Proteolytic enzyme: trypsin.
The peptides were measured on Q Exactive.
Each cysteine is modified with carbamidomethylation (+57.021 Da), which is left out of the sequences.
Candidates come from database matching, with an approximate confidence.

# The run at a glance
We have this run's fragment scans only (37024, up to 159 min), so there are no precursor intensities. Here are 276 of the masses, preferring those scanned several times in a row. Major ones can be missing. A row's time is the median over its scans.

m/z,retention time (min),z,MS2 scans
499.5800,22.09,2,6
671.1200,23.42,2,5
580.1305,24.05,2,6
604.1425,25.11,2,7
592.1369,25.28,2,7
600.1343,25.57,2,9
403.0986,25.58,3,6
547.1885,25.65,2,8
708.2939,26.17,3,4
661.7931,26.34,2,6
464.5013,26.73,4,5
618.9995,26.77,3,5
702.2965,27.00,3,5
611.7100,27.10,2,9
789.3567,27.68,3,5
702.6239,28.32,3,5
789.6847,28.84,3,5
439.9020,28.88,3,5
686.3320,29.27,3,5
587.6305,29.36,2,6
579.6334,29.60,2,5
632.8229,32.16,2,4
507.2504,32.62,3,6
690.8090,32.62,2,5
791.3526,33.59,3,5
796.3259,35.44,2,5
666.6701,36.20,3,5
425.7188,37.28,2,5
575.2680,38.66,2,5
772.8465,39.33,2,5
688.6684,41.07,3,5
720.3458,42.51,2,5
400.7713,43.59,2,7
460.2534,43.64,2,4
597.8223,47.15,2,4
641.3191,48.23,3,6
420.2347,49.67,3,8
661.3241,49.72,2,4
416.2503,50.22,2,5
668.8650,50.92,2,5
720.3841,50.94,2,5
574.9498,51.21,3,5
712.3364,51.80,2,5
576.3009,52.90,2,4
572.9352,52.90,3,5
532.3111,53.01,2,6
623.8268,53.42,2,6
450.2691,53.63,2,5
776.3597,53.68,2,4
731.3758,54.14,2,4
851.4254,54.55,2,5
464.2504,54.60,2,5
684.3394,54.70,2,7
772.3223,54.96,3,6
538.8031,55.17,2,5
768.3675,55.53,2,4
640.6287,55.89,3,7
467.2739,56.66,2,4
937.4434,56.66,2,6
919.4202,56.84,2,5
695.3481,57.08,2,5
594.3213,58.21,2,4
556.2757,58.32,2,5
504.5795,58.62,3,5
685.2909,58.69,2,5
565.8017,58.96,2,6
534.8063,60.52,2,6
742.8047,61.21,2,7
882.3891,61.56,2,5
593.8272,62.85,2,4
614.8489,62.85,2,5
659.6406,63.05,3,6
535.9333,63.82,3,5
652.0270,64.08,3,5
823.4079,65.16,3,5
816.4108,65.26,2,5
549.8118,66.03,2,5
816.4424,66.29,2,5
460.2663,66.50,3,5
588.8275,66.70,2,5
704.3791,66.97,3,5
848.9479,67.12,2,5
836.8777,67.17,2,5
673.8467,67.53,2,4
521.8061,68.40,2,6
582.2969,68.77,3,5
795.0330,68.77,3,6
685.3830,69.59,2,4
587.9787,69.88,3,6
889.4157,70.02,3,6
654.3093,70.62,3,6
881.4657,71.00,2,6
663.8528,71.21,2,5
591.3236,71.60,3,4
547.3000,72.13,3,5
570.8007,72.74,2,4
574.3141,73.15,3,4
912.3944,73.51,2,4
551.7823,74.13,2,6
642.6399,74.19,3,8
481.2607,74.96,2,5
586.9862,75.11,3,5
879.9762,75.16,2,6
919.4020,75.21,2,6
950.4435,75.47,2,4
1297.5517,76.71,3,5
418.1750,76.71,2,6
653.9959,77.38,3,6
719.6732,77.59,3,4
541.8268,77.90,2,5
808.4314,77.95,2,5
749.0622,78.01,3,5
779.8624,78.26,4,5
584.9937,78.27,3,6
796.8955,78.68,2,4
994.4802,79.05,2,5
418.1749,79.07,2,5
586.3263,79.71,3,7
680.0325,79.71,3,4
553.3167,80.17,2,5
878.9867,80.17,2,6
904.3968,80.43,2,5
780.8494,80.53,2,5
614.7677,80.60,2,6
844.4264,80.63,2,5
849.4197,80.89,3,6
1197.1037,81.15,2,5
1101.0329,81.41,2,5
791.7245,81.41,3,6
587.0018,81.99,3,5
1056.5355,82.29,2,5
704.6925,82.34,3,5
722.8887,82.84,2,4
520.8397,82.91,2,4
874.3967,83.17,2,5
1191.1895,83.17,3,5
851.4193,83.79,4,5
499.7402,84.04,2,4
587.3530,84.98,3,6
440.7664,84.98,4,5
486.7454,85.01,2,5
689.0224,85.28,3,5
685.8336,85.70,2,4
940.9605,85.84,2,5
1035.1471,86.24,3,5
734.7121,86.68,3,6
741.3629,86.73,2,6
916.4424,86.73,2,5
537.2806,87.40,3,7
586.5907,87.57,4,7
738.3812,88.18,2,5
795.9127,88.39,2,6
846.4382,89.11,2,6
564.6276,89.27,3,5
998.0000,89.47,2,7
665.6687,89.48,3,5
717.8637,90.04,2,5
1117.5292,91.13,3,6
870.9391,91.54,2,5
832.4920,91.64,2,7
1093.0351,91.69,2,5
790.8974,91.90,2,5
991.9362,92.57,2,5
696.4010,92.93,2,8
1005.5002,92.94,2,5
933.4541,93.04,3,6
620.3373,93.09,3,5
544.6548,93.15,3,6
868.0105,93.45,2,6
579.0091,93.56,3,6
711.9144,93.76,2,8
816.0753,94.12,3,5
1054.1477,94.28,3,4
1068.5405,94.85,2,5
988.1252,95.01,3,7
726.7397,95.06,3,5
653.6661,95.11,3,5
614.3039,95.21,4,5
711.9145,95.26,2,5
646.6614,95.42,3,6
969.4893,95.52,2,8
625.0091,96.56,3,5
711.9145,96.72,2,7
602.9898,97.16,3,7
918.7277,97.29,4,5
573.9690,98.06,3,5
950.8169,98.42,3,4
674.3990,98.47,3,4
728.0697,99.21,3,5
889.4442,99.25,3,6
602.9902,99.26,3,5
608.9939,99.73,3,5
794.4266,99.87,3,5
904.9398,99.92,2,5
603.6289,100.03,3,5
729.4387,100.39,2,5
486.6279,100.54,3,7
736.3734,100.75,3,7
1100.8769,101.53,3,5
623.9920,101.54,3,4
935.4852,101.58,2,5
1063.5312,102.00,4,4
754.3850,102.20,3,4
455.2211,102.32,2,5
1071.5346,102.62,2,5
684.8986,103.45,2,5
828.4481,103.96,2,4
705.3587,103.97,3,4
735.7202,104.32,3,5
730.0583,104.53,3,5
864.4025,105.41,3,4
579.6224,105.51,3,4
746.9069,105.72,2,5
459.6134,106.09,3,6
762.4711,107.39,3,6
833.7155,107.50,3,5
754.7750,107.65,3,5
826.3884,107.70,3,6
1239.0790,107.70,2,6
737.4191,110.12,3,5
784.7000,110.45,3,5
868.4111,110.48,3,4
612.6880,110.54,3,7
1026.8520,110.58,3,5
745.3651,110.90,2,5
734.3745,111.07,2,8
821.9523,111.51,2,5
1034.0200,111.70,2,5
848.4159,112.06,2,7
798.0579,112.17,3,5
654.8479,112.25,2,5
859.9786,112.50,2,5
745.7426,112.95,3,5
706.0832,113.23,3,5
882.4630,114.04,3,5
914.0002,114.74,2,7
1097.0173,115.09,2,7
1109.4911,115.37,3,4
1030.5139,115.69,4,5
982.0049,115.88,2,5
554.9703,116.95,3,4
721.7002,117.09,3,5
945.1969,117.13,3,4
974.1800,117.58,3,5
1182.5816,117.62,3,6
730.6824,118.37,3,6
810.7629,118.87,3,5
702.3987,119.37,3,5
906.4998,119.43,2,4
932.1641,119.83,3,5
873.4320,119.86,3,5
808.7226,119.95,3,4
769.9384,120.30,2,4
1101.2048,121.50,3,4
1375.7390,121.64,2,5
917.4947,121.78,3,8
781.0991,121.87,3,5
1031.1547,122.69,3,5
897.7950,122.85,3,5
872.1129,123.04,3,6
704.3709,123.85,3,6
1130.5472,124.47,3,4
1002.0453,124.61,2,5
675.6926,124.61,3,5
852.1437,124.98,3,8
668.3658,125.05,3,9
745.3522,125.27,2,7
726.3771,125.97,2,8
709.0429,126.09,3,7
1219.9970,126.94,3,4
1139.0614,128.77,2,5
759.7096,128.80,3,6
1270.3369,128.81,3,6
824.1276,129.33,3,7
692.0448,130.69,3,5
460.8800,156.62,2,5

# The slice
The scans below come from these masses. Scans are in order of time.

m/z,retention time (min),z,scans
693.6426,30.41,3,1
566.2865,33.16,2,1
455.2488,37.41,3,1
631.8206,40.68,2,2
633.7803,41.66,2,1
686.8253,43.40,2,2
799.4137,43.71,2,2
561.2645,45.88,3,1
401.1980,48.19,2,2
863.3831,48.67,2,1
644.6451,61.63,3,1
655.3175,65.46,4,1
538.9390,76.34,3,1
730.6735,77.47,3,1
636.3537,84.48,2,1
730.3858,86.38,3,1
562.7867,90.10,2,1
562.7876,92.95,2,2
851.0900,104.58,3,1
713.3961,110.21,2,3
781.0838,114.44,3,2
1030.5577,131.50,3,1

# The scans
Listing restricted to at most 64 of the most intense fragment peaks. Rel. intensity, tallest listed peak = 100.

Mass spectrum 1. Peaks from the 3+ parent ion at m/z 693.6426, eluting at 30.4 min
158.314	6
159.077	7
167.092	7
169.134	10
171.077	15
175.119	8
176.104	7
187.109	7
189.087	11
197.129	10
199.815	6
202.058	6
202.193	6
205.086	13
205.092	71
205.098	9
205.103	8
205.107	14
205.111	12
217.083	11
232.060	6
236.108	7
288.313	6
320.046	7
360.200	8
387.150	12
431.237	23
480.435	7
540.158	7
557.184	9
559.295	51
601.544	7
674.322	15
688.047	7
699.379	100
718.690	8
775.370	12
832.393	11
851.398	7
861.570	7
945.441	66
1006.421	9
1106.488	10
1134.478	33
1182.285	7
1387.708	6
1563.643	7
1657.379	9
Candidate peptides: {"GDFGERGETGQP[Oxidation]GTDGAAGQR": "40%"}
What each peak is:
158.314	6	?
159.077	7	?
167.092	7	?
169.134	10	?
171.077	15	?
175.119	8	y1
176.104	7	?
187.109	7	?
189.087	11	?
197.129	10	?
199.815	6	?
202.058	6	?
202.193	6	?
205.086	13	?
205.092	71	?
205.098	9	?
205.103	8	?
205.107	14	?
205.111	12	?
217.083	11	?
232.060	6	?
236.108	7	?
288.313	6	?
320.046	7	?
360.200	8	y3
387.150	12	int(P[Oxidation]GTD)
431.237	23	y4
480.435	7	?
540.158	7	?
557.184	9	?
559.295	51	y6
601.544	7	?
674.322	15	y7
688.047	7	?
699.379	100	?
718.690	8	?
775.370	12	y8
832.393	11	y9
851.398	7	?
861.570	7	?
945.441	66	y10
1006.421	9	b10
1106.488	10	a11
1134.478	33	b11
1182.285	7	?
1387.708	6	?
1563.643	7	?
1657.379	9	?

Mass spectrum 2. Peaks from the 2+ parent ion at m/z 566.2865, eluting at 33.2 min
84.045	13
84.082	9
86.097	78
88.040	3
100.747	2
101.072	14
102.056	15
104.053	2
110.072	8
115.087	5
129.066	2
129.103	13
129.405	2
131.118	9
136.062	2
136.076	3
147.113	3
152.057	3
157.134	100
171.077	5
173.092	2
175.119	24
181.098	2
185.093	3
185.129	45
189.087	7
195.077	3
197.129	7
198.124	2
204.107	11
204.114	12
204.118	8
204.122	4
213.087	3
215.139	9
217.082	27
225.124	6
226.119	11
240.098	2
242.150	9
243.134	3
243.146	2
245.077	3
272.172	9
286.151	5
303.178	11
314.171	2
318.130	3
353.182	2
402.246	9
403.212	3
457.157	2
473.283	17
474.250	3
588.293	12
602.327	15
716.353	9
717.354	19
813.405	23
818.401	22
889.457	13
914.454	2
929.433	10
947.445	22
Candidate peptides: {"ALETDEAVQR": "99%"}
What each peak is:
84.045	13	imm(E-H2O)
84.082	9	?
86.097	78	imm(L/I)
88.040	3	imm(D)
100.747	2	?
101.072	14	imm(Q)
102.056	15	imm(E)
104.053	2	?
110.072	8	?
115.087	5	?
129.066	2	?
129.103	13	?
129.405	2	?
131.118	9	?
136.062	2	?
136.076	3	?
147.113	3	?
152.057	3	?
157.134	100	a2
171.077	5	?
173.092	2	?
175.119	24	y1
181.098	2	?
185.093	3	?
185.129	45	b2
189.087	7	?
195.077	3	?
197.129	7	?
198.124	2	?
204.107	11	?
204.114	12	?
204.118	8	?
204.122	4	?
213.087	3	?
215.139	9	int(LE-CO)
217.082	27	?
225.124	6	int(LE-H2O)
226.119	11	?
240.098	2	?
242.150	9	?
243.134	3	int(LE)
243.146	2	?
245.077	3	int(DE)
272.172	9	?
286.151	5	y2-NH3
303.178	11	y2
314.171	2	b3
318.130	3	?
353.182	2	?
402.246	9	y3
403.212	3	?
457.157	2	?
473.283	17	y4
474.250	3	?
588.293	12	?
602.327	15	y5
716.353	9	?
717.354	19	y6
813.405	23	?
818.401	22	y7
889.457	13	?
914.454	2	?
929.433	10	y8-H2O
947.445	22	y8
Likely also present: TDTPQNAMPR, charge 2, m/z 565.77; its peaks: 217.082 -> b2, 272.172 -> y2, 318.130 -> b3, 403.212 -> y3, 474.250 -> y4, 588.293 -> y5, 716.353 -> y6, 813.405 -> y7, 914.454 -> y8

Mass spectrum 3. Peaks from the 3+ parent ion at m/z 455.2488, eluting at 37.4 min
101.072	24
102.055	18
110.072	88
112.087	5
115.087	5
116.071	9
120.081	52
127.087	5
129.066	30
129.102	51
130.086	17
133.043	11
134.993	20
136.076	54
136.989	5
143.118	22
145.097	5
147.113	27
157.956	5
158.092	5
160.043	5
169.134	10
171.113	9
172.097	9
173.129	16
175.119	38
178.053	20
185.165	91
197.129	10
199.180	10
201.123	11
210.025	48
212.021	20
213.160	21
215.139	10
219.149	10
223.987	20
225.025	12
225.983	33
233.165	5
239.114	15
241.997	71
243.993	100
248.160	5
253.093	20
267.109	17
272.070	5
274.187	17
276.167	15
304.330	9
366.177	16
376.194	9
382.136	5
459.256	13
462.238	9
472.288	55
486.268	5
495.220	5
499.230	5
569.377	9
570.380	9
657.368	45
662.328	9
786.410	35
Candidate peptides: {"VLIDHEGQPVTR": "99%"}
What each peak is:
101.072	24	imm(Q)
102.055	18	imm(E)
110.072	88	imm(H)
112.087	5	imm(R-NH3)
115.087	5	?
116.071	9	?
120.081	52	?
127.087	5	?
129.066	30	?
129.102	51	?
130.086	17	?
133.043	11	?
134.993	20	?
136.076	54	?
136.989	5	?
143.118	22	?
145.097	5	?
147.113	27	?
157.956	5	?
158.092	5	y1-NH3
160.043	5	?
169.134	10	?
171.113	9	?
172.097	9	?
173.129	16	?
175.119	38	y1
178.053	20	?
185.165	91	a2
197.129	10	?
199.180	10	?
201.123	11	?
210.025	48	?
212.021	20	?
213.160	21	b2
215.139	10	?
219.149	10	?
223.987	20	?
225.025	12	?
225.983	33	?
233.165	5	?
239.114	15	?
241.997	71	?
243.993	100	?
248.160	5	?
253.093	20	?
267.109	17	?
272.070	5	?
274.187	17	?
276.167	15	y2
304.330	9	?
366.177	16	int(IDH)
376.194	9	?
382.136	5	int(DHE)
459.256	13	?
462.238	9	y8++
472.288	55	y4
486.268	5	?
495.220	5	int(IDHE)
499.230	5	?
569.377	9	?
570.380	9	?
657.368	45	y6
662.328	9	?
786.410	35	y7

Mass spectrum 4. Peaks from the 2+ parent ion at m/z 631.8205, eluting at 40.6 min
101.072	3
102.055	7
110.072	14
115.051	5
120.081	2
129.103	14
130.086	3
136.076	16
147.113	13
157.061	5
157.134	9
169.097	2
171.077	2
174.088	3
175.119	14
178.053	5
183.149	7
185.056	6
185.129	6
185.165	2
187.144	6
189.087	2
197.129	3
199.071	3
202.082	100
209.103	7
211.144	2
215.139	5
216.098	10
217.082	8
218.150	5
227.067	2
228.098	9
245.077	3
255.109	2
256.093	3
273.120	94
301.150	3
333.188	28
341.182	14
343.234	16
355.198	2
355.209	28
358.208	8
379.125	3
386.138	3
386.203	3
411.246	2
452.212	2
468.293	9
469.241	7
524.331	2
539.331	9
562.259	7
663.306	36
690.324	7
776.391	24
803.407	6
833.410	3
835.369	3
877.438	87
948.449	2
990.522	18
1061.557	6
Candidate peptides: {"SNAITITNDTGR": "99%"}
What each peak is:
101.072	3	?
102.055	7	?
110.072	14	?
115.051	5	?
120.081	2	?
129.103	14	?
130.086	3	?
136.076	16	?
147.113	13	?
157.061	5	?
157.134	9	int(AI-CO)
169.097	2	?
171.077	2	?
174.088	3	a2
175.119	14	y1
178.053	5	?
183.149	7	?
185.056	6	b2-NH3
185.129	6	int(AI)
185.165	2	?
187.144	6	int(IT-CO)
189.087	2	int(DT-CO)
197.129	3	int(IT-H2O)
199.071	3	int(DT-H2O)
202.082	100	b2
209.103	7	?
211.144	2	?
215.139	5	int(IT)
216.098	10	int(TN)
217.082	8	int(DT)
218.150	5	?
227.067	2	?
228.098	9	?
245.077	3	?
255.109	2	b3-H2O
256.093	3	b3-NH3
273.120	94	b3
301.150	3	?
333.188	28	y3
341.182	14	?
343.234	16	?
355.198	2	?
355.209	28	?
358.208	8	a4
379.125	3	?
386.138	3	?
386.203	3	b4
411.246	2	?
452.212	2	?
468.293	9	?
469.241	7	b5-H2O
524.331	2	?
539.331	9	?
562.259	7	y5
663.306	36	y6
690.324	7	?
776.391	24	y7
803.407	6	?
833.410	3	?
835.369	3	?
877.438	87	y8
948.449	2	?
990.522	18	y9
1061.557	6	y10

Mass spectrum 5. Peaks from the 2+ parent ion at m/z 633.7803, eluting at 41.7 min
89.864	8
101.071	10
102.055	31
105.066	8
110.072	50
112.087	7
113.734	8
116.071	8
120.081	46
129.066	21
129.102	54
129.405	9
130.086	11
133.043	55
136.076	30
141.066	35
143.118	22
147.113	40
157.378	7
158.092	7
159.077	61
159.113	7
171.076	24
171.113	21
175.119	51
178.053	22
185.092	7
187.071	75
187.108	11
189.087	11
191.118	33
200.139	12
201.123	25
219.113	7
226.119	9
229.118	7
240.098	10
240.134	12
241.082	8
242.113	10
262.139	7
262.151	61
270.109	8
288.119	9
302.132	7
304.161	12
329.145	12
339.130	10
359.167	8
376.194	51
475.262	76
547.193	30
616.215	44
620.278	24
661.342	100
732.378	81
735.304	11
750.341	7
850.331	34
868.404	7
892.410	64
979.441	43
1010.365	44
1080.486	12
Candidate peptides: {"GETSCAWVNSR": "99%"}
What each peak is:
89.864	8	?
101.071	10	?
102.055	31	imm(E)
105.066	8	?
110.072	50	?
112.087	7	imm(R-NH3)
113.734	8	?
116.071	8	?
120.081	46	?
129.066	21	?
129.102	54	?
129.405	9	?
130.086	11	?
133.043	55	imm(C(cam))
136.076	30	?
141.066	35	?
143.118	22	?
147.113	40	?
157.378	7	?
158.092	7	y1-NH3
159.077	61	a2
159.113	7	?
171.076	24	int(TS-H2O)
171.113	21	?
175.119	51	y1
178.053	22	?
185.092	7	?
187.071	75	b2
187.108	11	?
189.087	11	int(TS)
191.118	33	?
200.139	12	?
201.123	25	?
219.113	7	?
226.119	9	?
229.118	7	?
240.098	10	?
240.134	12	?
241.082	8	?
242.113	10	?
262.139	7	?
262.151	61	y2
270.109	8	b3-H2O
288.119	9	b3
302.132	7	?
304.161	12	?
329.145	12	?
339.130	10	?
359.167	8	y3-NH3
376.194	51	y3
475.262	76	y4
547.193	30	?
616.215	44	?
620.278	24	?
661.342	100	y5
732.378	81	y6
735.304	11	?
750.341	7	?
850.331	34	?
868.404	7	?
892.410	64	y7
979.441	43	y8
1010.365	44	?
1080.486	12	y9

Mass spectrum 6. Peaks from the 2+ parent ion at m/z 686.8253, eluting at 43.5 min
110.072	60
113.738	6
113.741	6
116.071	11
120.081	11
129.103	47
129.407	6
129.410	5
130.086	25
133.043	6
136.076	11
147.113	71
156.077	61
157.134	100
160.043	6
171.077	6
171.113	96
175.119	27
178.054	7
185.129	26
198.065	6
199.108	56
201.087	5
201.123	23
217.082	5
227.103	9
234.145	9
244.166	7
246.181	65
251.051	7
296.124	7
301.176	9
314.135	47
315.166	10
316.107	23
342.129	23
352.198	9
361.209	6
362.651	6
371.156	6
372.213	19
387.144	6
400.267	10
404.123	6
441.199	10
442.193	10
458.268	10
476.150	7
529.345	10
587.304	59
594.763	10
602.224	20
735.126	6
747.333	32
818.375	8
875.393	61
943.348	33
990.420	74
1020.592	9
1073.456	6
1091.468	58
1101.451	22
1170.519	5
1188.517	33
Candidate peptides: {"ALPTDGACPEDVK": "99%"}
What each peak is:
110.072	60	?
113.738	6	?
113.741	6	?
116.071	11	?
120.081	11	?
129.103	47	y1-H2O
129.407	6	?
129.410	5	?
130.086	25	y1-NH3
133.043	6	imm(C(cam))
136.076	11	?
147.113	71	y1
156.077	61	?
157.134	100	a2
160.043	6	?
171.077	6	?
171.113	96	int(PT-CO)
175.119	27	?
178.054	7	?
185.129	26	b2
198.065	6	?
199.108	56	int(PT)
201.087	5	?
201.123	23	?
217.082	5	int(TD)
227.103	9	int(PE)
234.145	9	?
244.166	7	?
246.181	65	y2
251.051	7	?
296.124	7	int(PTD-H2O)
301.176	9	?
314.135	47	int(PTD)
315.166	10	?
316.107	23	?
342.129	23	int(PED)
352.198	9	?
361.209	6	y3
362.651	6	?
371.156	6	int(PTDG)
372.213	19	?
387.144	6	?
400.267	10	?
404.123	6	int(DGAC)
441.199	10	int(PEDV)
442.193	10	int(PTDGA)
458.268	10	?
476.150	7	?
529.345	10	?
587.304	59	y5
594.763	10	y11++
602.224	20	int(PTDGAC)
735.126	6	?
747.333	32	y6
818.375	8	y7
875.393	61	y8
943.348	33	?
990.420	74	y9
1020.592	9	?
1073.456	6	y10-H2O
1091.468	58	y10
1101.451	22	?
1170.519	5	y11-H2O
1188.517	33	y11

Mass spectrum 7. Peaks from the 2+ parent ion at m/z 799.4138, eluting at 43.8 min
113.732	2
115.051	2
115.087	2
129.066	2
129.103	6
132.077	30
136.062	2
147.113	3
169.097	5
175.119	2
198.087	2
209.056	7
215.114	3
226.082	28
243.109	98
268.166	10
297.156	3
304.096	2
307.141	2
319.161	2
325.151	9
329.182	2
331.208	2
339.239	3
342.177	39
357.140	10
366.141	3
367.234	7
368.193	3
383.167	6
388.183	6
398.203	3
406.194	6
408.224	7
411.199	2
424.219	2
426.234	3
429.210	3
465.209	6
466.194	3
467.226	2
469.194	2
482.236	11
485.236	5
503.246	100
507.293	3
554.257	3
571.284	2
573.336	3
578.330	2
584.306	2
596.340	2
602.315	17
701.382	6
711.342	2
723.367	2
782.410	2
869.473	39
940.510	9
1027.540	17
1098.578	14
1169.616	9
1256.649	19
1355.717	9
Candidate peptides: {"NQVSAASAPAVVPSGDK": "75%"}
What each peak is:
113.732	2	?
115.051	2	?
115.087	2	?
129.066	2	?
129.103	6	y1-H2O
132.077	30	?
136.062	2	?
147.113	3	y1
169.097	5	int(AP)
175.119	2	?
198.087	2	?
209.056	7	?
215.114	3	a2
226.082	28	b2-NH3
243.109	98	b2
268.166	10	int(PAV)
297.156	3	?
304.096	2	?
307.141	2	?
319.161	2	y3
325.151	9	b3-NH3
329.182	2	int(VSAA)
331.208	2	?
339.239	3	?
342.177	39	b3
357.140	10	int(PSGD)
366.141	3	?
367.234	7	int(PAVV)
368.193	3	?
383.167	6	?
388.183	6	y4-H2O
398.203	3	?
406.194	6	y4
408.224	7	?
411.199	2	b4-H2O
424.219	2	?
426.234	3	y9-H2O++
429.210	3	b4
465.209	6	?
466.194	3	?
467.226	2	?
469.194	2	?
482.236	11	b5-H2O
485.236	5	y5-H2O
503.246	100	y5
507.293	3	?
554.257	3	b6-NH3
571.284	2	b6
573.336	3	?
578.330	2	?
584.306	2	y6-H2O
596.340	2	?
602.315	17	y6
701.382	6	y7
711.342	2	b8-H2O
723.367	2	?
782.410	2	?
869.473	39	y9
940.510	9	y10
1027.540	17	y11
1098.578	14	y12
1169.616	9	y13
1256.649	19	y14
1355.717	9	y15

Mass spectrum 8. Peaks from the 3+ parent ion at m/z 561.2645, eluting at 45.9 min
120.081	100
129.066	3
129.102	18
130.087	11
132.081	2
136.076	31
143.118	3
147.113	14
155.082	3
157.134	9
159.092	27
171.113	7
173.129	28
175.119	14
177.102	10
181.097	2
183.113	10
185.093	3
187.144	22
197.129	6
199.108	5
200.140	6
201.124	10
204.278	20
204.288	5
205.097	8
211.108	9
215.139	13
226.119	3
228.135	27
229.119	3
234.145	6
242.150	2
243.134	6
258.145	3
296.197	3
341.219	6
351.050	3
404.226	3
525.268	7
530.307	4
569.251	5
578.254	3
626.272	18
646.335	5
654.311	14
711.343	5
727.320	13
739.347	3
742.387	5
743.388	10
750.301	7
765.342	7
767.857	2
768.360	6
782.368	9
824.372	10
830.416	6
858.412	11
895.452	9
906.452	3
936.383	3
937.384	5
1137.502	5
Candidate peptides: {"FGPSRPSEPTGSFCR": "99%"}
What each peak is:
120.081	100	imm(F)
129.066	3	?
129.102	18	?
130.087	11	?
132.081	2	?
136.076	31	?
143.118	3	?
147.113	14	?
155.082	3	?
157.134	9	?
159.092	27	?
171.113	7	?
173.129	28	?
175.119	14	y1
177.102	10	a2
181.097	2	?
183.113	10	?
185.093	3	?
187.144	22	?
197.129	6	?
199.108	5	?
200.140	6	?
201.124	10	?
204.278	20	?
204.288	5	?
205.097	8	b2
211.108	9	?
215.139	13	?
226.119	3	?
228.135	27	?
229.119	3	?
234.145	6	?
242.150	2	?
243.134	6	?
258.145	3	?
296.197	3	?
341.219	6	?
351.050	3	?
404.226	3	?
525.268	7	?
530.307	4	?
569.251	5	y4
578.254	3	?
626.272	18	y5
646.335	5	?
654.311	14	?
711.343	5	?
727.320	13	y6
739.347	3	y13++
742.387	5	?
743.388	10	?
750.301	7	?
765.342	7	?
767.857	2	y14++
768.360	6	?
782.368	9	?
824.372	10	y7
830.416	6	a8
858.412	11	b8
895.452	9	?
906.452	3	?
936.383	3	y8-NH3
937.384	5	?
1137.502	5	y10

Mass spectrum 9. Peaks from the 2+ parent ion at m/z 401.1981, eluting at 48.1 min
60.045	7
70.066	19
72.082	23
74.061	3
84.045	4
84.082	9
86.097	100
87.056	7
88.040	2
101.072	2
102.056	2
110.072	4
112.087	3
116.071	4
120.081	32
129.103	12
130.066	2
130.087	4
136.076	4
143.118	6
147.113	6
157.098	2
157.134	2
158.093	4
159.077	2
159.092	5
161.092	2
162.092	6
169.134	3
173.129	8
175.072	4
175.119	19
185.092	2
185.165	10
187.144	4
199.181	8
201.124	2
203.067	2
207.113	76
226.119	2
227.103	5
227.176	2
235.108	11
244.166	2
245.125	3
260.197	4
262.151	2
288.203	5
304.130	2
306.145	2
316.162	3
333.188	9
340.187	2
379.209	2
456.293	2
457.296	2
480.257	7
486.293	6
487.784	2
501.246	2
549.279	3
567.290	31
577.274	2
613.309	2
Candidate peptides: {"SFSFASR": "99%"}
What each peak is:
60.045	7	a1
70.066	19	?
72.082	23	?
74.061	3	?
84.045	4	?
84.082	9	?
86.097	100	?
87.056	7	?
88.040	2	?
101.072	2	?
102.056	2	?
110.072	4	?
112.087	3	imm(R-NH3)
116.071	4	?
120.081	32	imm(F)
129.103	12	?
130.066	2	?
130.087	4	?
136.076	4	?
143.118	6	?
147.113	6	?
157.098	2	?
157.134	2	?
158.093	4	y1-NH3
159.077	2	?
159.092	5	?
161.092	2	?
162.092	6	?
169.134	3	?
173.129	8	?
175.072	4	?
175.119	19	y1
185.092	2	?
185.165	10	?
187.144	4	?
199.181	8	?
201.124	2	?
203.067	2	?
207.113	76	a2
226.119	2	?
227.103	5	?
227.176	2	?
235.108	11	b2
244.166	2	?
245.125	3	y2-NH3
260.197	4	?
262.151	2	y2
288.203	5	?
304.130	2	b3-H2O
306.145	2	int(SFA)
316.162	3	y3-NH3
333.188	9	y3
340.187	2	?
379.209	2	?
456.293	2	?
457.296	2	?
480.257	7	y4
486.293	6	?
487.784	2	?
501.246	2	?
549.279	3	y5-H2O
567.290	31	y5
577.274	2	?
613.309	2	?

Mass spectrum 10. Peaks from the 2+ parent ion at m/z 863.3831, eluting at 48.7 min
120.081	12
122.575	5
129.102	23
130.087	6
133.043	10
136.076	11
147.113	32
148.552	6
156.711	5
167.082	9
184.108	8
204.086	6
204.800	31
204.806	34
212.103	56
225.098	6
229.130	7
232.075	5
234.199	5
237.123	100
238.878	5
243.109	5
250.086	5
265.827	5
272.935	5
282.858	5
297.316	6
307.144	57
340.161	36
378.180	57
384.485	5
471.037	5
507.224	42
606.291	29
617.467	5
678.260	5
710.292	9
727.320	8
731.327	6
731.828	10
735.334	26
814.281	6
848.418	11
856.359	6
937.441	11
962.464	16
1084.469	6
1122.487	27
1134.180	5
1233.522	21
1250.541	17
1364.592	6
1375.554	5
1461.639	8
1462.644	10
Candidate peptides: {"TYPNQCNLEVEACK": "99%"}
What each peak is:
120.081	12	?
122.575	5	?
129.102	23	y1-H2O
130.087	6	y1-NH3
133.043	10	imm(C(cam))
136.076	11	imm(Y)
147.113	32	y1
148.552	6	?
156.711	5	?
167.082	9	?
184.108	8	int(PN-CO)
204.086	6	?
204.800	31	?
204.806	34	?
212.103	56	int(PN)
225.098	6	?
229.130	7	?
232.075	5	int(AC)
234.199	5	?
237.123	100	a2
238.878	5	?
243.109	5	int(NQ)
250.086	5	?
265.827	5	?
272.935	5	?
282.858	5	?
297.316	6	?
307.144	57	y2
340.161	36	int(PNQ)
378.180	57	y3
384.485	5	?
471.037	5	?
507.224	42	y4
606.291	29	y5
617.467	5	?
678.260	5	?
710.292	9	?
727.320	8	int(PNQCNL)
731.327	6	y12++
731.828	10	y12++ M+1
735.334	26	y6
814.281	6	?
848.418	11	y7
856.359	6	?
937.441	11	?
962.464	16	y8
1084.469	6	?
1122.487	27	y9
1134.180	5	?
1233.522	21	y10-NH3
1250.541	17	y10
1364.592	6	y11
1375.554	5	?
1461.639	8	y12
1462.644	10	y12 M+1

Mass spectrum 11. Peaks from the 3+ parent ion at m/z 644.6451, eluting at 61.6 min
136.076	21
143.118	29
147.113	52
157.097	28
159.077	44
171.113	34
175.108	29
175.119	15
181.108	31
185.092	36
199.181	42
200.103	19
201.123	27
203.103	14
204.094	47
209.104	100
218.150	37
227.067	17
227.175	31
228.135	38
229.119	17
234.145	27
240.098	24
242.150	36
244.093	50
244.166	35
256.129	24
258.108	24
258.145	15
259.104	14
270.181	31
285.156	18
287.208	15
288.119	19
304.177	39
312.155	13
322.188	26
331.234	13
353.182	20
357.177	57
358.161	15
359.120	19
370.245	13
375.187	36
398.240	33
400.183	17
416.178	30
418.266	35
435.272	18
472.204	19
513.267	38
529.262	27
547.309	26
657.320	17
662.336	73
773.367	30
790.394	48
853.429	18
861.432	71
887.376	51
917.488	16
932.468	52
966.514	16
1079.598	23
Candidate peptides: {"SAEQLQDDLAAQDESIAK": "99%"}
What each peak is:
136.076	21	?
143.118	29	?
147.113	52	y1
157.097	28	?
159.077	44	b2
171.113	34	?
175.108	29	?
175.119	15	?
181.108	31	?
185.092	36	?
199.181	42	?
200.103	19	?
201.123	27	y2-NH3
203.103	14	?
204.094	47	?
209.104	100	?
218.150	37	y2
227.067	17	?
227.175	31	?
228.135	38	?
229.119	17	?
234.145	27	?
240.098	24	?
242.150	36	?
244.093	50	?
244.166	35	?
256.129	24	?
258.108	24	?
258.145	15	?
259.104	14	?
270.181	31	?
285.156	18	?
287.208	15	?
288.119	19	b3
304.177	39	?
312.155	13	?
322.188	26	?
331.234	13	y3
353.182	20	?
357.177	57	int(LQD)
358.161	15	?
359.120	19	int(QDD)
370.245	13	?
375.187	36	?
398.240	33	?
400.183	17	?
416.178	30	b4
418.266	35	y4
435.272	18	?
472.204	19	int(LQDD)
513.267	38	?
529.262	27	b5
547.309	26	y5
657.320	17	b6
662.336	73	y6
773.367	30	y7-NH3
790.394	48	y7
853.429	18	?
861.432	71	y8
887.376	51	b8
917.488	16	?
932.468	52	y9
966.514	16	?
1079.598	23	?

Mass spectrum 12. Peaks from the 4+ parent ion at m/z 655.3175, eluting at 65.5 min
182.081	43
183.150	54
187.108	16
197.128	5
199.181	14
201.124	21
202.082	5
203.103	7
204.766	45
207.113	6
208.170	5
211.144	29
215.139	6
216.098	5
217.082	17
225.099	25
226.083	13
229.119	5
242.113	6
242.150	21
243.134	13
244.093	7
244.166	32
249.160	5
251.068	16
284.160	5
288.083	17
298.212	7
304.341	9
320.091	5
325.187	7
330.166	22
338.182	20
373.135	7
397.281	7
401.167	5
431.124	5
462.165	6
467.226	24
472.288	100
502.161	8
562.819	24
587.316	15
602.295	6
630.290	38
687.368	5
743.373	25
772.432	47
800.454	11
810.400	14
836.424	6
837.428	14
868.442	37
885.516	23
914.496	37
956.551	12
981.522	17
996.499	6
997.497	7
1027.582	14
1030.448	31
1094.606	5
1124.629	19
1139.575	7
Candidate peptides: {"SHLEYIGDDLEGDM[Oxidation]AAIGKDPVTR": "99%"}
What each peak is:
182.081	43	?
183.150	54	?
187.108	16	?
197.128	5	?
199.181	14	?
201.124	21	?
202.082	5	?
203.103	7	?
204.766	45	?
207.113	6	?
208.170	5	?
211.144	29	?
215.139	6	?
216.098	5	?
217.082	17	?
225.099	25	b2
226.083	13	?
229.119	5	?
242.113	6	?
242.150	21	int(AIG)
243.134	13	?
244.093	7	?
244.166	32	?
249.160	5	?
251.068	16	?
284.160	5	?
288.083	17	int(GDD)
298.212	7	?
304.341	9	?
320.091	5	int(GDM[Oxidation])
325.187	7	?
330.166	22	?
338.182	20	b3
373.135	7	?
397.281	7	?
401.167	5	int(IGDD)
431.124	5	?
462.165	6	?
467.226	24	b4
472.288	100	y4
502.161	8	?
562.819	24	?
587.316	15	y5
602.295	6	a5
630.290	38	b5
687.368	5	?
743.373	25	b6
772.432	47	y7
800.454	11	?
810.400	14	?
836.424	6	?
837.428	14	?
868.442	37	?
885.516	23	y8
914.496	37	?
956.551	12	y9
981.522	17	?
996.499	6	?
997.497	7	?
1027.582	14	y10
1030.448	31	b9
1094.606	5	?
1124.629	19	?
1139.575	7	?

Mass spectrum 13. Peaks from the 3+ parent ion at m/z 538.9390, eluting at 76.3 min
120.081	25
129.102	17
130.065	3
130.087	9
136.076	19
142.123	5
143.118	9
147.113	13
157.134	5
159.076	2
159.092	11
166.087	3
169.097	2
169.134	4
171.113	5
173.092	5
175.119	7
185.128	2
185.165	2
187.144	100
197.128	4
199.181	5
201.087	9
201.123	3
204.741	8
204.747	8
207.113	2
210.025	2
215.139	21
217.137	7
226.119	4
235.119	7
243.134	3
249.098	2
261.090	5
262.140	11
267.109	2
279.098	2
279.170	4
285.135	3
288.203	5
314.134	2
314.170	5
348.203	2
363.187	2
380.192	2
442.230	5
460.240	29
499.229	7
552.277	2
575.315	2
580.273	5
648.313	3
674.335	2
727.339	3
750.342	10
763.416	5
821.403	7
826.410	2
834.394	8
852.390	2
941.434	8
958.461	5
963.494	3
Candidate peptides: {"TLAEIEHFVDPTDK": "99%"}
What each peak is:
120.081	25	imm(F)
129.102	17	y1-H2O
130.065	3	?
130.087	9	y1-NH3
136.076	19	?
142.123	5	?
143.118	9	?
147.113	13	y1
157.134	5	int(LA-CO)
159.076	2	?
159.092	11	?
166.087	3	?
169.097	2	?
169.134	4	?
171.113	5	?
173.092	5	y3-H2O++
175.119	7	?
185.128	2	int(LA)
185.165	2	?
187.144	100	a2
197.128	4	b2-H2O
199.181	5	?
201.087	9	int(AE)
201.123	3	?
204.741	8	?
204.747	8	?
207.113	2	?
210.025	2	?
215.139	21	b2
217.137	7	?
226.119	4	?
235.119	7	?
243.134	3	int(EI)
249.098	2	int(EH-H2O)
261.090	5	?
262.140	11	y2
267.109	2	int(EH)
279.098	2	?
279.170	4	?
285.135	3	int(HF)
288.203	5	?
314.134	2	int(DPT)
314.170	5	int(LAE)
348.203	2	?
363.187	2	y3
380.192	2	int(IEH)
442.230	5	y4-H2O
460.240	29	y4
499.229	7	int(HFVD)
552.277	2	?
575.315	2	?
580.273	5	?
648.313	3	?
674.335	2	y6
727.339	3	?
750.342	10	?
763.416	5	?
821.403	7	y7
826.410	2	?
834.394	8	?
852.390	2	?
941.434	8	y8-NH3
958.461	5	y8
963.494	3	?

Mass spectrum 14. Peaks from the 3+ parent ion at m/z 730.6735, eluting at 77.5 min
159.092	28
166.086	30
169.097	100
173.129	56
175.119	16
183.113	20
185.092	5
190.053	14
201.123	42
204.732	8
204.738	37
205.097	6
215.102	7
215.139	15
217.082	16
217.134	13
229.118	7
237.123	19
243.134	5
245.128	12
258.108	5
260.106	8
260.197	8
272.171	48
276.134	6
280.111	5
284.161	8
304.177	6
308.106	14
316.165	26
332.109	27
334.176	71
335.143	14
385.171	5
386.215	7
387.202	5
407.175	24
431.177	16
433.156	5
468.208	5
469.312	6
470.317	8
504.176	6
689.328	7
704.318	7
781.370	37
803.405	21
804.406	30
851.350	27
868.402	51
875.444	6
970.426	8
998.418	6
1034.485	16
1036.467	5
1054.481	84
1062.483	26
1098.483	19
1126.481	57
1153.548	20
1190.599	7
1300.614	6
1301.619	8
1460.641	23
Candidate peptides: {"VTTDDVVCFVWSGSNHNPR": "99%"}
What each peak is:
159.092	28	imm(W)
166.086	30	?
169.097	100	?
173.129	56	a2
175.119	16	y1
183.113	20	b2-H2O
185.092	5	?
190.053	14	?
201.123	42	b2
204.732	8	?
204.738	37	?
205.097	6	?
215.102	7	?
215.139	15	?
217.082	16	?
217.134	13	?
229.118	7	?
237.123	19	?
243.134	5	?
245.128	12	?
258.108	5	?
260.106	8	?
260.197	8	?
272.171	48	y2
276.134	6	?
280.111	5	?
284.161	8	b3-H2O
304.177	6	?
308.106	14	?
316.165	26	?
332.109	27	int(TDD)
334.176	71	?
335.143	14	?
385.171	5	?
386.215	7	y3
387.202	5	?
407.175	24	int(VCF)
431.177	16	int(TDDV)
433.156	5	int(TTDD)
468.208	5	?
469.312	6	?
470.317	8	?
504.176	6	?
689.328	7	?
704.318	7	?
781.370	37	y7
803.405	21	?
804.406	30	?
851.350	27	?
868.402	51	y8
875.444	6	?
970.426	8	?
998.418	6	?
1034.485	16	?
1036.467	5	y9-H2O
1054.481	84	y9
1062.483	26	?
1098.483	19	?
1126.481	57	?
1153.548	20	y10
1190.599	7	?
1300.614	6	y11
1301.619	8	y11 M+1
1460.641	23	y12

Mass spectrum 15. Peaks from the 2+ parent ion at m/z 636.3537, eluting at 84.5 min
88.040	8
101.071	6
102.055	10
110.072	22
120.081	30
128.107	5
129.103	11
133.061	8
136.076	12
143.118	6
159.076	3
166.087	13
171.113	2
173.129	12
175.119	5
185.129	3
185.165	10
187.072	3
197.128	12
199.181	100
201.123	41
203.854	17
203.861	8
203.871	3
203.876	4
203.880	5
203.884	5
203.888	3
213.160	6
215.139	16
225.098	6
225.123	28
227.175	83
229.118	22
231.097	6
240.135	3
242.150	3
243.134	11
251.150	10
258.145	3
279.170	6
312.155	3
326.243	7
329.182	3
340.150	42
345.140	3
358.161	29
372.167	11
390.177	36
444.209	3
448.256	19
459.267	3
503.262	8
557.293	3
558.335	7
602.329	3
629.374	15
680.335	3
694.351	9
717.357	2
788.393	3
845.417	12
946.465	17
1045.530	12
Candidate peptides: {"ILVTGADVLHSF": "99%"}
What each peak is:
88.040	8	imm(D)
101.071	6	?
102.055	10	?
110.072	22	imm(H)
120.081	30	imm(F)
128.107	5	?
129.103	11	?
133.061	8	?
136.076	12	?
143.118	6	?
159.076	3	int(TG)
166.087	13	y1
171.113	2	?
173.129	12	int(VT-CO)
175.119	5	?
185.129	3	?
185.165	10	int(LV-CO)
187.072	3	int(AD)
197.128	12	?
199.181	100	a2
201.123	41	int(VT)
203.854	17	?
203.861	8	?
203.871	3	?
203.876	4	?
203.880	5	?
203.884	5	?
203.888	3	?
213.160	6	int(LV)
215.139	16	?
225.098	6	int(HS)
225.123	28	?
227.175	83	b2
229.118	22	?
231.097	6	?
240.135	3	int(VTG-H2O)
242.150	3	?
243.134	11	?
251.150	10	int(LH)
258.145	3	int(VTG)
279.170	6	?
312.155	3	?
326.243	7	b3
329.182	3	int(VTGA)
340.150	42	?
345.140	3	int(TGAD)
358.161	29	?
372.167	11	y3-H2O
390.177	36	y3
444.209	3	?
448.256	19	?
459.267	3	?
503.262	8	y4
557.293	3	?
558.335	7	?
602.329	3	y5
629.374	15	?
680.335	3	?
694.351	9	?
717.357	2	y6
788.393	3	y7
845.417	12	y8
946.465	17	y9
1045.530	12	y10

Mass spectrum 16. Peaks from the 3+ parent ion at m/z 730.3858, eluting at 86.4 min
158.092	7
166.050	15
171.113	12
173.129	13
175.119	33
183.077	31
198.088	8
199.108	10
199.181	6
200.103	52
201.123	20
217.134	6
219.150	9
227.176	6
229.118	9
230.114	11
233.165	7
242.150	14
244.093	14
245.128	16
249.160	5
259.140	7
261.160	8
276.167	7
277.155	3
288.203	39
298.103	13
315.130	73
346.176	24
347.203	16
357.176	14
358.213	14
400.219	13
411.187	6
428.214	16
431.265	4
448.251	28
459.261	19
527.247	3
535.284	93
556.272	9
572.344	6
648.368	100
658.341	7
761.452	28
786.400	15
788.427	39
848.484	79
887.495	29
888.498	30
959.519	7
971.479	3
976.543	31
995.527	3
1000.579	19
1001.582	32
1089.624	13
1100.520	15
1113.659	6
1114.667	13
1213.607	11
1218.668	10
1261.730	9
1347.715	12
Candidate peptides: {"AQDLQGTKEELQSLLSTATR": "99%"}
What each peak is:
158.092	7	y1-NH3
166.050	15	?
171.113	12	?
173.129	13	int(SL-CO)
175.119	33	y1
183.077	31	b2-NH3
198.088	8	?
199.108	10	?
199.181	6	int(LL-CO)
200.103	52	b2
201.123	20	int(SL)
217.134	6	?
219.150	9	?
227.176	6	int(LL)
229.118	9	int(DL)
230.114	11	?
233.165	7	?
242.150	14	int(LQ)
244.093	14	int(QD)
245.128	16	?
249.160	5	?
259.140	7	y2-NH3
261.160	8	?
276.167	7	y2
277.155	3	?
288.203	39	?
298.103	13	b3-NH3
315.130	73	b3
346.176	24	?
347.203	16	y3
357.176	14	int(QDL)
358.213	14	?
400.219	13	a4
411.187	6	b4-NH3
428.214	16	b4
431.265	4	?
448.251	28	y4
459.261	19	?
527.247	3	?
535.284	93	y5
556.272	9	b5
572.344	6	?
648.368	100	y6
658.341	7	?
761.452	28	y7
786.400	15	?
788.427	39	?
848.484	79	y8
887.495	29	?
888.498	30	?
959.519	7	y9-NH3
971.479	3	b9
976.543	31	y9
995.527	3	y18++
1000.579	19	?
1001.582	32	?
1089.624	13	y10
1100.520	15	b10
1113.659	6	?
1114.667	13	?
1213.607	11	b11
1218.668	10	y11
1261.730	9	?
1347.715	12	y12

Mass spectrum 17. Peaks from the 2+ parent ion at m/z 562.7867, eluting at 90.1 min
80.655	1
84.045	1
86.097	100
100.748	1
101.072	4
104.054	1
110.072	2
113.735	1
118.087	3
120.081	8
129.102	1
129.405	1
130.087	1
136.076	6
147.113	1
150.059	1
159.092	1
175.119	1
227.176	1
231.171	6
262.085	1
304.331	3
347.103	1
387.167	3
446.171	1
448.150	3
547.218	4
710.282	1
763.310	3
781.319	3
Candidate peptides: {"TCADVYALIV": "50%", "TCADVYALLV": "50%"}
What each peak is (first sequence):
80.655	1	?
84.045	1	?
86.097	100	imm(L/I)
100.748	1	?
101.072	4	?
104.054	1	?
110.072	2	?
113.735	1	?
118.087	3	y1
120.081	8	?
129.102	1	?
129.405	1	?
130.087	1	?
136.076	6	imm(Y)
147.113	1	?
150.059	1	?
159.092	1	?
175.119	1	?
227.176	1	int(LI)
231.171	6	y2
262.085	1	b2
304.331	3	?
347.103	1	int(CAD)
387.167	3	?
446.171	1	int(CADV)
448.150	3	b4
547.218	4	b5
710.282	1	b6
763.310	3	b7-H2O
781.319	3	b7

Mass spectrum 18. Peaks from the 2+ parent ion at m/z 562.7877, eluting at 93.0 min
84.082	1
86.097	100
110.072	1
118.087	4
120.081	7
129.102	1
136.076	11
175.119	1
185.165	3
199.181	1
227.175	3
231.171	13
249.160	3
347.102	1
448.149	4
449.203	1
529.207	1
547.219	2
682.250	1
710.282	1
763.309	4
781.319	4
Candidate peptides: {"TCADVYALIV": "50%", "TCADVYALLV": "50%"}
What each peak is (first sequence):
84.082	1	?
86.097	100	imm(L/I)
110.072	1	?
118.087	4	y1
120.081	7	?
129.102	1	?
136.076	11	imm(Y)
175.119	1	?
185.165	3	?
199.181	1	int(LI-CO)
227.175	3	int(LI)
231.171	13	y2
249.160	3	?
347.102	1	int(CAD)
448.149	4	b4
449.203	1	int(ADVY)
529.207	1	b5-H2O
547.219	2	b5
682.250	1	?
710.282	1	b6
763.309	4	b7-H2O
781.319	4	b7

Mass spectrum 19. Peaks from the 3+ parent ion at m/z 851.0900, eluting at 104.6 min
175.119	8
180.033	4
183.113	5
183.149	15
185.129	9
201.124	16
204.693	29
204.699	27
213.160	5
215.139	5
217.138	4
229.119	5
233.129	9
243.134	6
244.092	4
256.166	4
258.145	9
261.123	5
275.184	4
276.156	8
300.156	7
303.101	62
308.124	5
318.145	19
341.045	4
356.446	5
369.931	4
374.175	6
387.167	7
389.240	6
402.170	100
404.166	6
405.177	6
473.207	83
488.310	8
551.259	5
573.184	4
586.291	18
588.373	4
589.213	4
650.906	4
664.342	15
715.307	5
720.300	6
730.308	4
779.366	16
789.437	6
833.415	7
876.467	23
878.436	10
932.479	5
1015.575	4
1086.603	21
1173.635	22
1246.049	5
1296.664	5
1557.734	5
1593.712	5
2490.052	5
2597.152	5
Candidate peptides: not identified

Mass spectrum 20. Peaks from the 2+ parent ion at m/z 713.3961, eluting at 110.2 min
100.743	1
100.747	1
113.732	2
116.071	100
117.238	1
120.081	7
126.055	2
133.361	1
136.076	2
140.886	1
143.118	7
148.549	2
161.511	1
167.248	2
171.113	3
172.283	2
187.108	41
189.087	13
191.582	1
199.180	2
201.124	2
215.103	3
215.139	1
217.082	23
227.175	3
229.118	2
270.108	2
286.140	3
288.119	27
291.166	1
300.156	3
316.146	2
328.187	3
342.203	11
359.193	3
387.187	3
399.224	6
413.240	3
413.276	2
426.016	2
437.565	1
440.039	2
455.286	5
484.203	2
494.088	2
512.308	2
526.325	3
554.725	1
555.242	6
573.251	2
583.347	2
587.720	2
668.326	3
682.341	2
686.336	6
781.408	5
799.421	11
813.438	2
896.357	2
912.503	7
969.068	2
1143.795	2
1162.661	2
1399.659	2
Candidate peptides: {"SEAVADLLLLDVAP": "99%"}
What each peak is:
100.743	1	?
100.747	1	?
113.732	2	?
116.071	100	y1
117.238	1	?
120.081	7	?
126.055	2	?
133.361	1	?
136.076	2	?
140.886	1	?
143.118	7	int(AV-CO)
148.549	2	?
161.511	1	?
167.248	2	?
171.113	3	int(AV)
172.283	2	?
187.108	41	y2
189.087	13	a2
191.582	1	?
199.180	2	int(LL-CO)
201.124	2	int(DL-CO)
215.103	3	int(DV)
215.139	1	?
217.082	23	b2
227.175	3	int(LL)
229.118	2	int(DL)
270.108	2	b3-H2O
286.140	3	int(VAD)
288.119	27	b3
291.166	1	?
300.156	3	int(EAV)
316.146	2	?
328.187	3	int(LDV)
342.203	11	int(DLL)
359.193	3	a4
387.187	3	b4
399.224	6	int(VADL)
413.240	3	int(ADLL)
413.276	2	?
426.016	2	?
437.565	1	?
440.039	2	?
455.286	5	int(DLLL)
484.203	2	?
494.088	2	?
512.308	2	?
526.325	3	?
554.725	1	?
555.242	6	b6-H2O
573.251	2	b6
583.347	2	?
587.720	2	?
668.326	3	b7-H2O
682.341	2	?
686.336	6	b7
781.408	5	b8-H2O
799.421	11	b8
813.438	2	?
896.357	2	?
912.503	7	b9
969.068	2	?
1143.795	2	?
1162.661	2	?
1399.659	2	?

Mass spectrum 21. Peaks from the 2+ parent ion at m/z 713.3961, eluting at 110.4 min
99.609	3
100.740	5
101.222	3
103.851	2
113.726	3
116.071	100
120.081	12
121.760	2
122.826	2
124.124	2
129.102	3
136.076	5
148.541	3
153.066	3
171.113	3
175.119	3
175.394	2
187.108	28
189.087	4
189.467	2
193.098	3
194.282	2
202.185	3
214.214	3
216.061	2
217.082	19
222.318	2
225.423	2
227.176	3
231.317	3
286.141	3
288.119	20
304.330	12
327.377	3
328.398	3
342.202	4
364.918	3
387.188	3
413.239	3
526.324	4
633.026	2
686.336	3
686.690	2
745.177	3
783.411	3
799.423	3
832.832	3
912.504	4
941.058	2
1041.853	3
The same precursor as scan 20 and at about the same time. The peaks in common include that scan's b2, b3, b4, b7, b8, b9, y1 and y2.
Candidate peptides: {"SEAVADLLLLDVAP": "99%"}
What each peak is:
99.609	3	?
100.740	5	?
101.222	3	?
103.851	2	?
113.726	3	?
116.071	100	y1
120.081	12	?
121.760	2	?
122.826	2	?
124.124	2	?
129.102	3	?
136.076	5	?
148.541	3	?
153.066	3	?
171.113	3	int(AV)
175.119	3	?
175.394	2	?
187.108	28	y2
189.087	4	a2
189.467	2	?
193.098	3	?
194.282	2	?
202.185	3	?
214.214	3	?
216.061	2	?
217.082	19	b2
222.318	2	?
225.423	2	?
227.176	3	int(LL)
231.317	3	?
286.141	3	int(VAD)
288.119	20	b3
304.330	12	?
327.377	3	?
328.398	3	?
342.202	4	int(DLL)
364.918	3	?
387.188	3	b4
413.239	3	int(ADLL)
526.324	4	?
633.026	2	?
686.336	3	b7
686.690	2	?
745.177	3	?
783.411	3	?
799.423	3	b8
832.832	3	?
912.504	4	b9
941.058	2	?
1041.853	3	?

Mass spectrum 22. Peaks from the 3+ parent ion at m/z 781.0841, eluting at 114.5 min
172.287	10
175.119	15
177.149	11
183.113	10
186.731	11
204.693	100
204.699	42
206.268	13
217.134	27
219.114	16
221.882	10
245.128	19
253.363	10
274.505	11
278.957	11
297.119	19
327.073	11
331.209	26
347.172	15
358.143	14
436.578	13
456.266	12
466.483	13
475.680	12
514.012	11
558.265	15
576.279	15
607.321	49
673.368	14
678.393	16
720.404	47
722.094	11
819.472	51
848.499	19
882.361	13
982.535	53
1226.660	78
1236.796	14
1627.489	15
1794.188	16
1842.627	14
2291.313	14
Candidate peptides: {"FAQVNLLSNQPFYVIFEGVR": "99%"}
What each peak is:
172.287	10	?
175.119	15	y1
177.149	11	?
183.113	10	?
186.731	11	?
204.693	100	?
204.699	42	?
206.268	13	?
217.134	27	?
219.114	16	b2
221.882	10	?
245.128	19	?
253.363	10	?
274.505	11	?
278.957	11	?
297.119	19	?
327.073	11	?
331.209	26	y3
347.172	15	b3
358.143	14	?
436.578	13	?
456.266	12	?
466.483	13	?
475.680	12	?
514.012	11	?
558.265	15	?
576.279	15	?
607.321	49	y5
673.368	14	b6
678.393	16	?
720.404	47	y6
722.094	11	?
819.472	51	y7
848.499	19	?
882.361	13	?
982.535	53	y8
1226.660	78	y10
1236.796	14	?
1627.489	15	?
1794.188	16	?
1842.627	14	?
2291.313	14	?

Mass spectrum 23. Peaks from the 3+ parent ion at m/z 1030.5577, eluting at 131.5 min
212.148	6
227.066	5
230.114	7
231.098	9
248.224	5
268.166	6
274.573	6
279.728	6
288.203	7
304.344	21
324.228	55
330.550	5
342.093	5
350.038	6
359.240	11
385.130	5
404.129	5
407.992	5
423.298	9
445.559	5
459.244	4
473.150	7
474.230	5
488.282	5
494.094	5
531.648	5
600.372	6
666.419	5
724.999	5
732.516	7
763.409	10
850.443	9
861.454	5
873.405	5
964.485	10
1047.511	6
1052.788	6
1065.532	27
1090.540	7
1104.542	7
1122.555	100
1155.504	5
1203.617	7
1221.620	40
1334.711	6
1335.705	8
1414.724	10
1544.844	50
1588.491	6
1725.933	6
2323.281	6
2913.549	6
Candidate peptides: {"TEGFGLTALEALTAGLPILVGTNSGFAEALR": "90%"}
What each peak is:
212.148	6	?
227.066	5	?
230.114	7	int(TAG)
231.098	9	b2
248.224	5	?
268.166	6	int(GLP)
274.573	6	?
279.728	6	?
288.203	7	y2
304.344	21	?
324.228	55	int(LPI)
330.550	5	?
342.093	5	?
350.038	6	?
359.240	11	y3
385.130	5	?
404.129	5	?
407.992	5	?
423.298	9	int(PILV)
445.559	5	?
459.244	4	?
473.150	7	?
474.230	5	y9-NH3++
488.282	5	y4
494.094	5	?
531.648	5	?
600.372	6	?
666.419	5	?
724.999	5	?
732.516	7	?
763.409	10	y7
850.443	9	y8
861.454	5	?
873.405	5	?
964.485	10	y9
1047.511	6	?
1052.788	6	?
1065.532	27	y10
1090.540	7	b11
1104.542	7	y11-H2O
1122.555	100	y11
1155.504	5	?
1203.617	7	b12
1221.620	40	y12
1334.711	6	y13
1335.705	8	y13 M+1
1414.724	10	b15-H2O
1544.844	50	y15
1588.491	6	?
1725.933	6	?
2323.281	6	?
2913.549	6	?

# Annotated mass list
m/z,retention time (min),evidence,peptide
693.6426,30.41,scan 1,GDFGERGETGQP[Oxidation]GTDGAAGQR (only a guess)
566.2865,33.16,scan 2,ALETDEAVQR
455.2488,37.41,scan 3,VLIDHEGQPVTR
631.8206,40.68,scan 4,SNAITITNDTGR
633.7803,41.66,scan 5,GETSCAWVNSR
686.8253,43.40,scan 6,ALPTDGACPEDVK
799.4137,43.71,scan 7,NQVSAASAPAVVPSGDK (uncertain)
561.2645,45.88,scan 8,FGPSRPSEPTGSFCR
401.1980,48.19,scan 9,SFSFASR
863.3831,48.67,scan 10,TYPNQCNLEVEACK
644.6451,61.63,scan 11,SAEQLQDDLAAQDESIAK
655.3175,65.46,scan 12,SHLEYIGDDLEGDM[Oxidation]AAIGKDPVTR
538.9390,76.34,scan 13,TLAEIEHFVDPTDK
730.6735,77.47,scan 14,VTTDDVVCFVWSGSNHNPR
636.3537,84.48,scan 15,ILVTGADVLHSF
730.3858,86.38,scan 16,AQDLQGTKEELQSLLSTATR
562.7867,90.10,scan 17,TCADVYALIV (I or L uncertain)
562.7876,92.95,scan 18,TCADVYALIV (I or L uncertain)
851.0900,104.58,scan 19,no label
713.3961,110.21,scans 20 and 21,SEAVADLLLLDVAP
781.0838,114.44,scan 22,FAQVNLLSNQPFYVIFEGVR
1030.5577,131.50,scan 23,TEGFGLTALEALTAGLPILVGTNSGFAEALR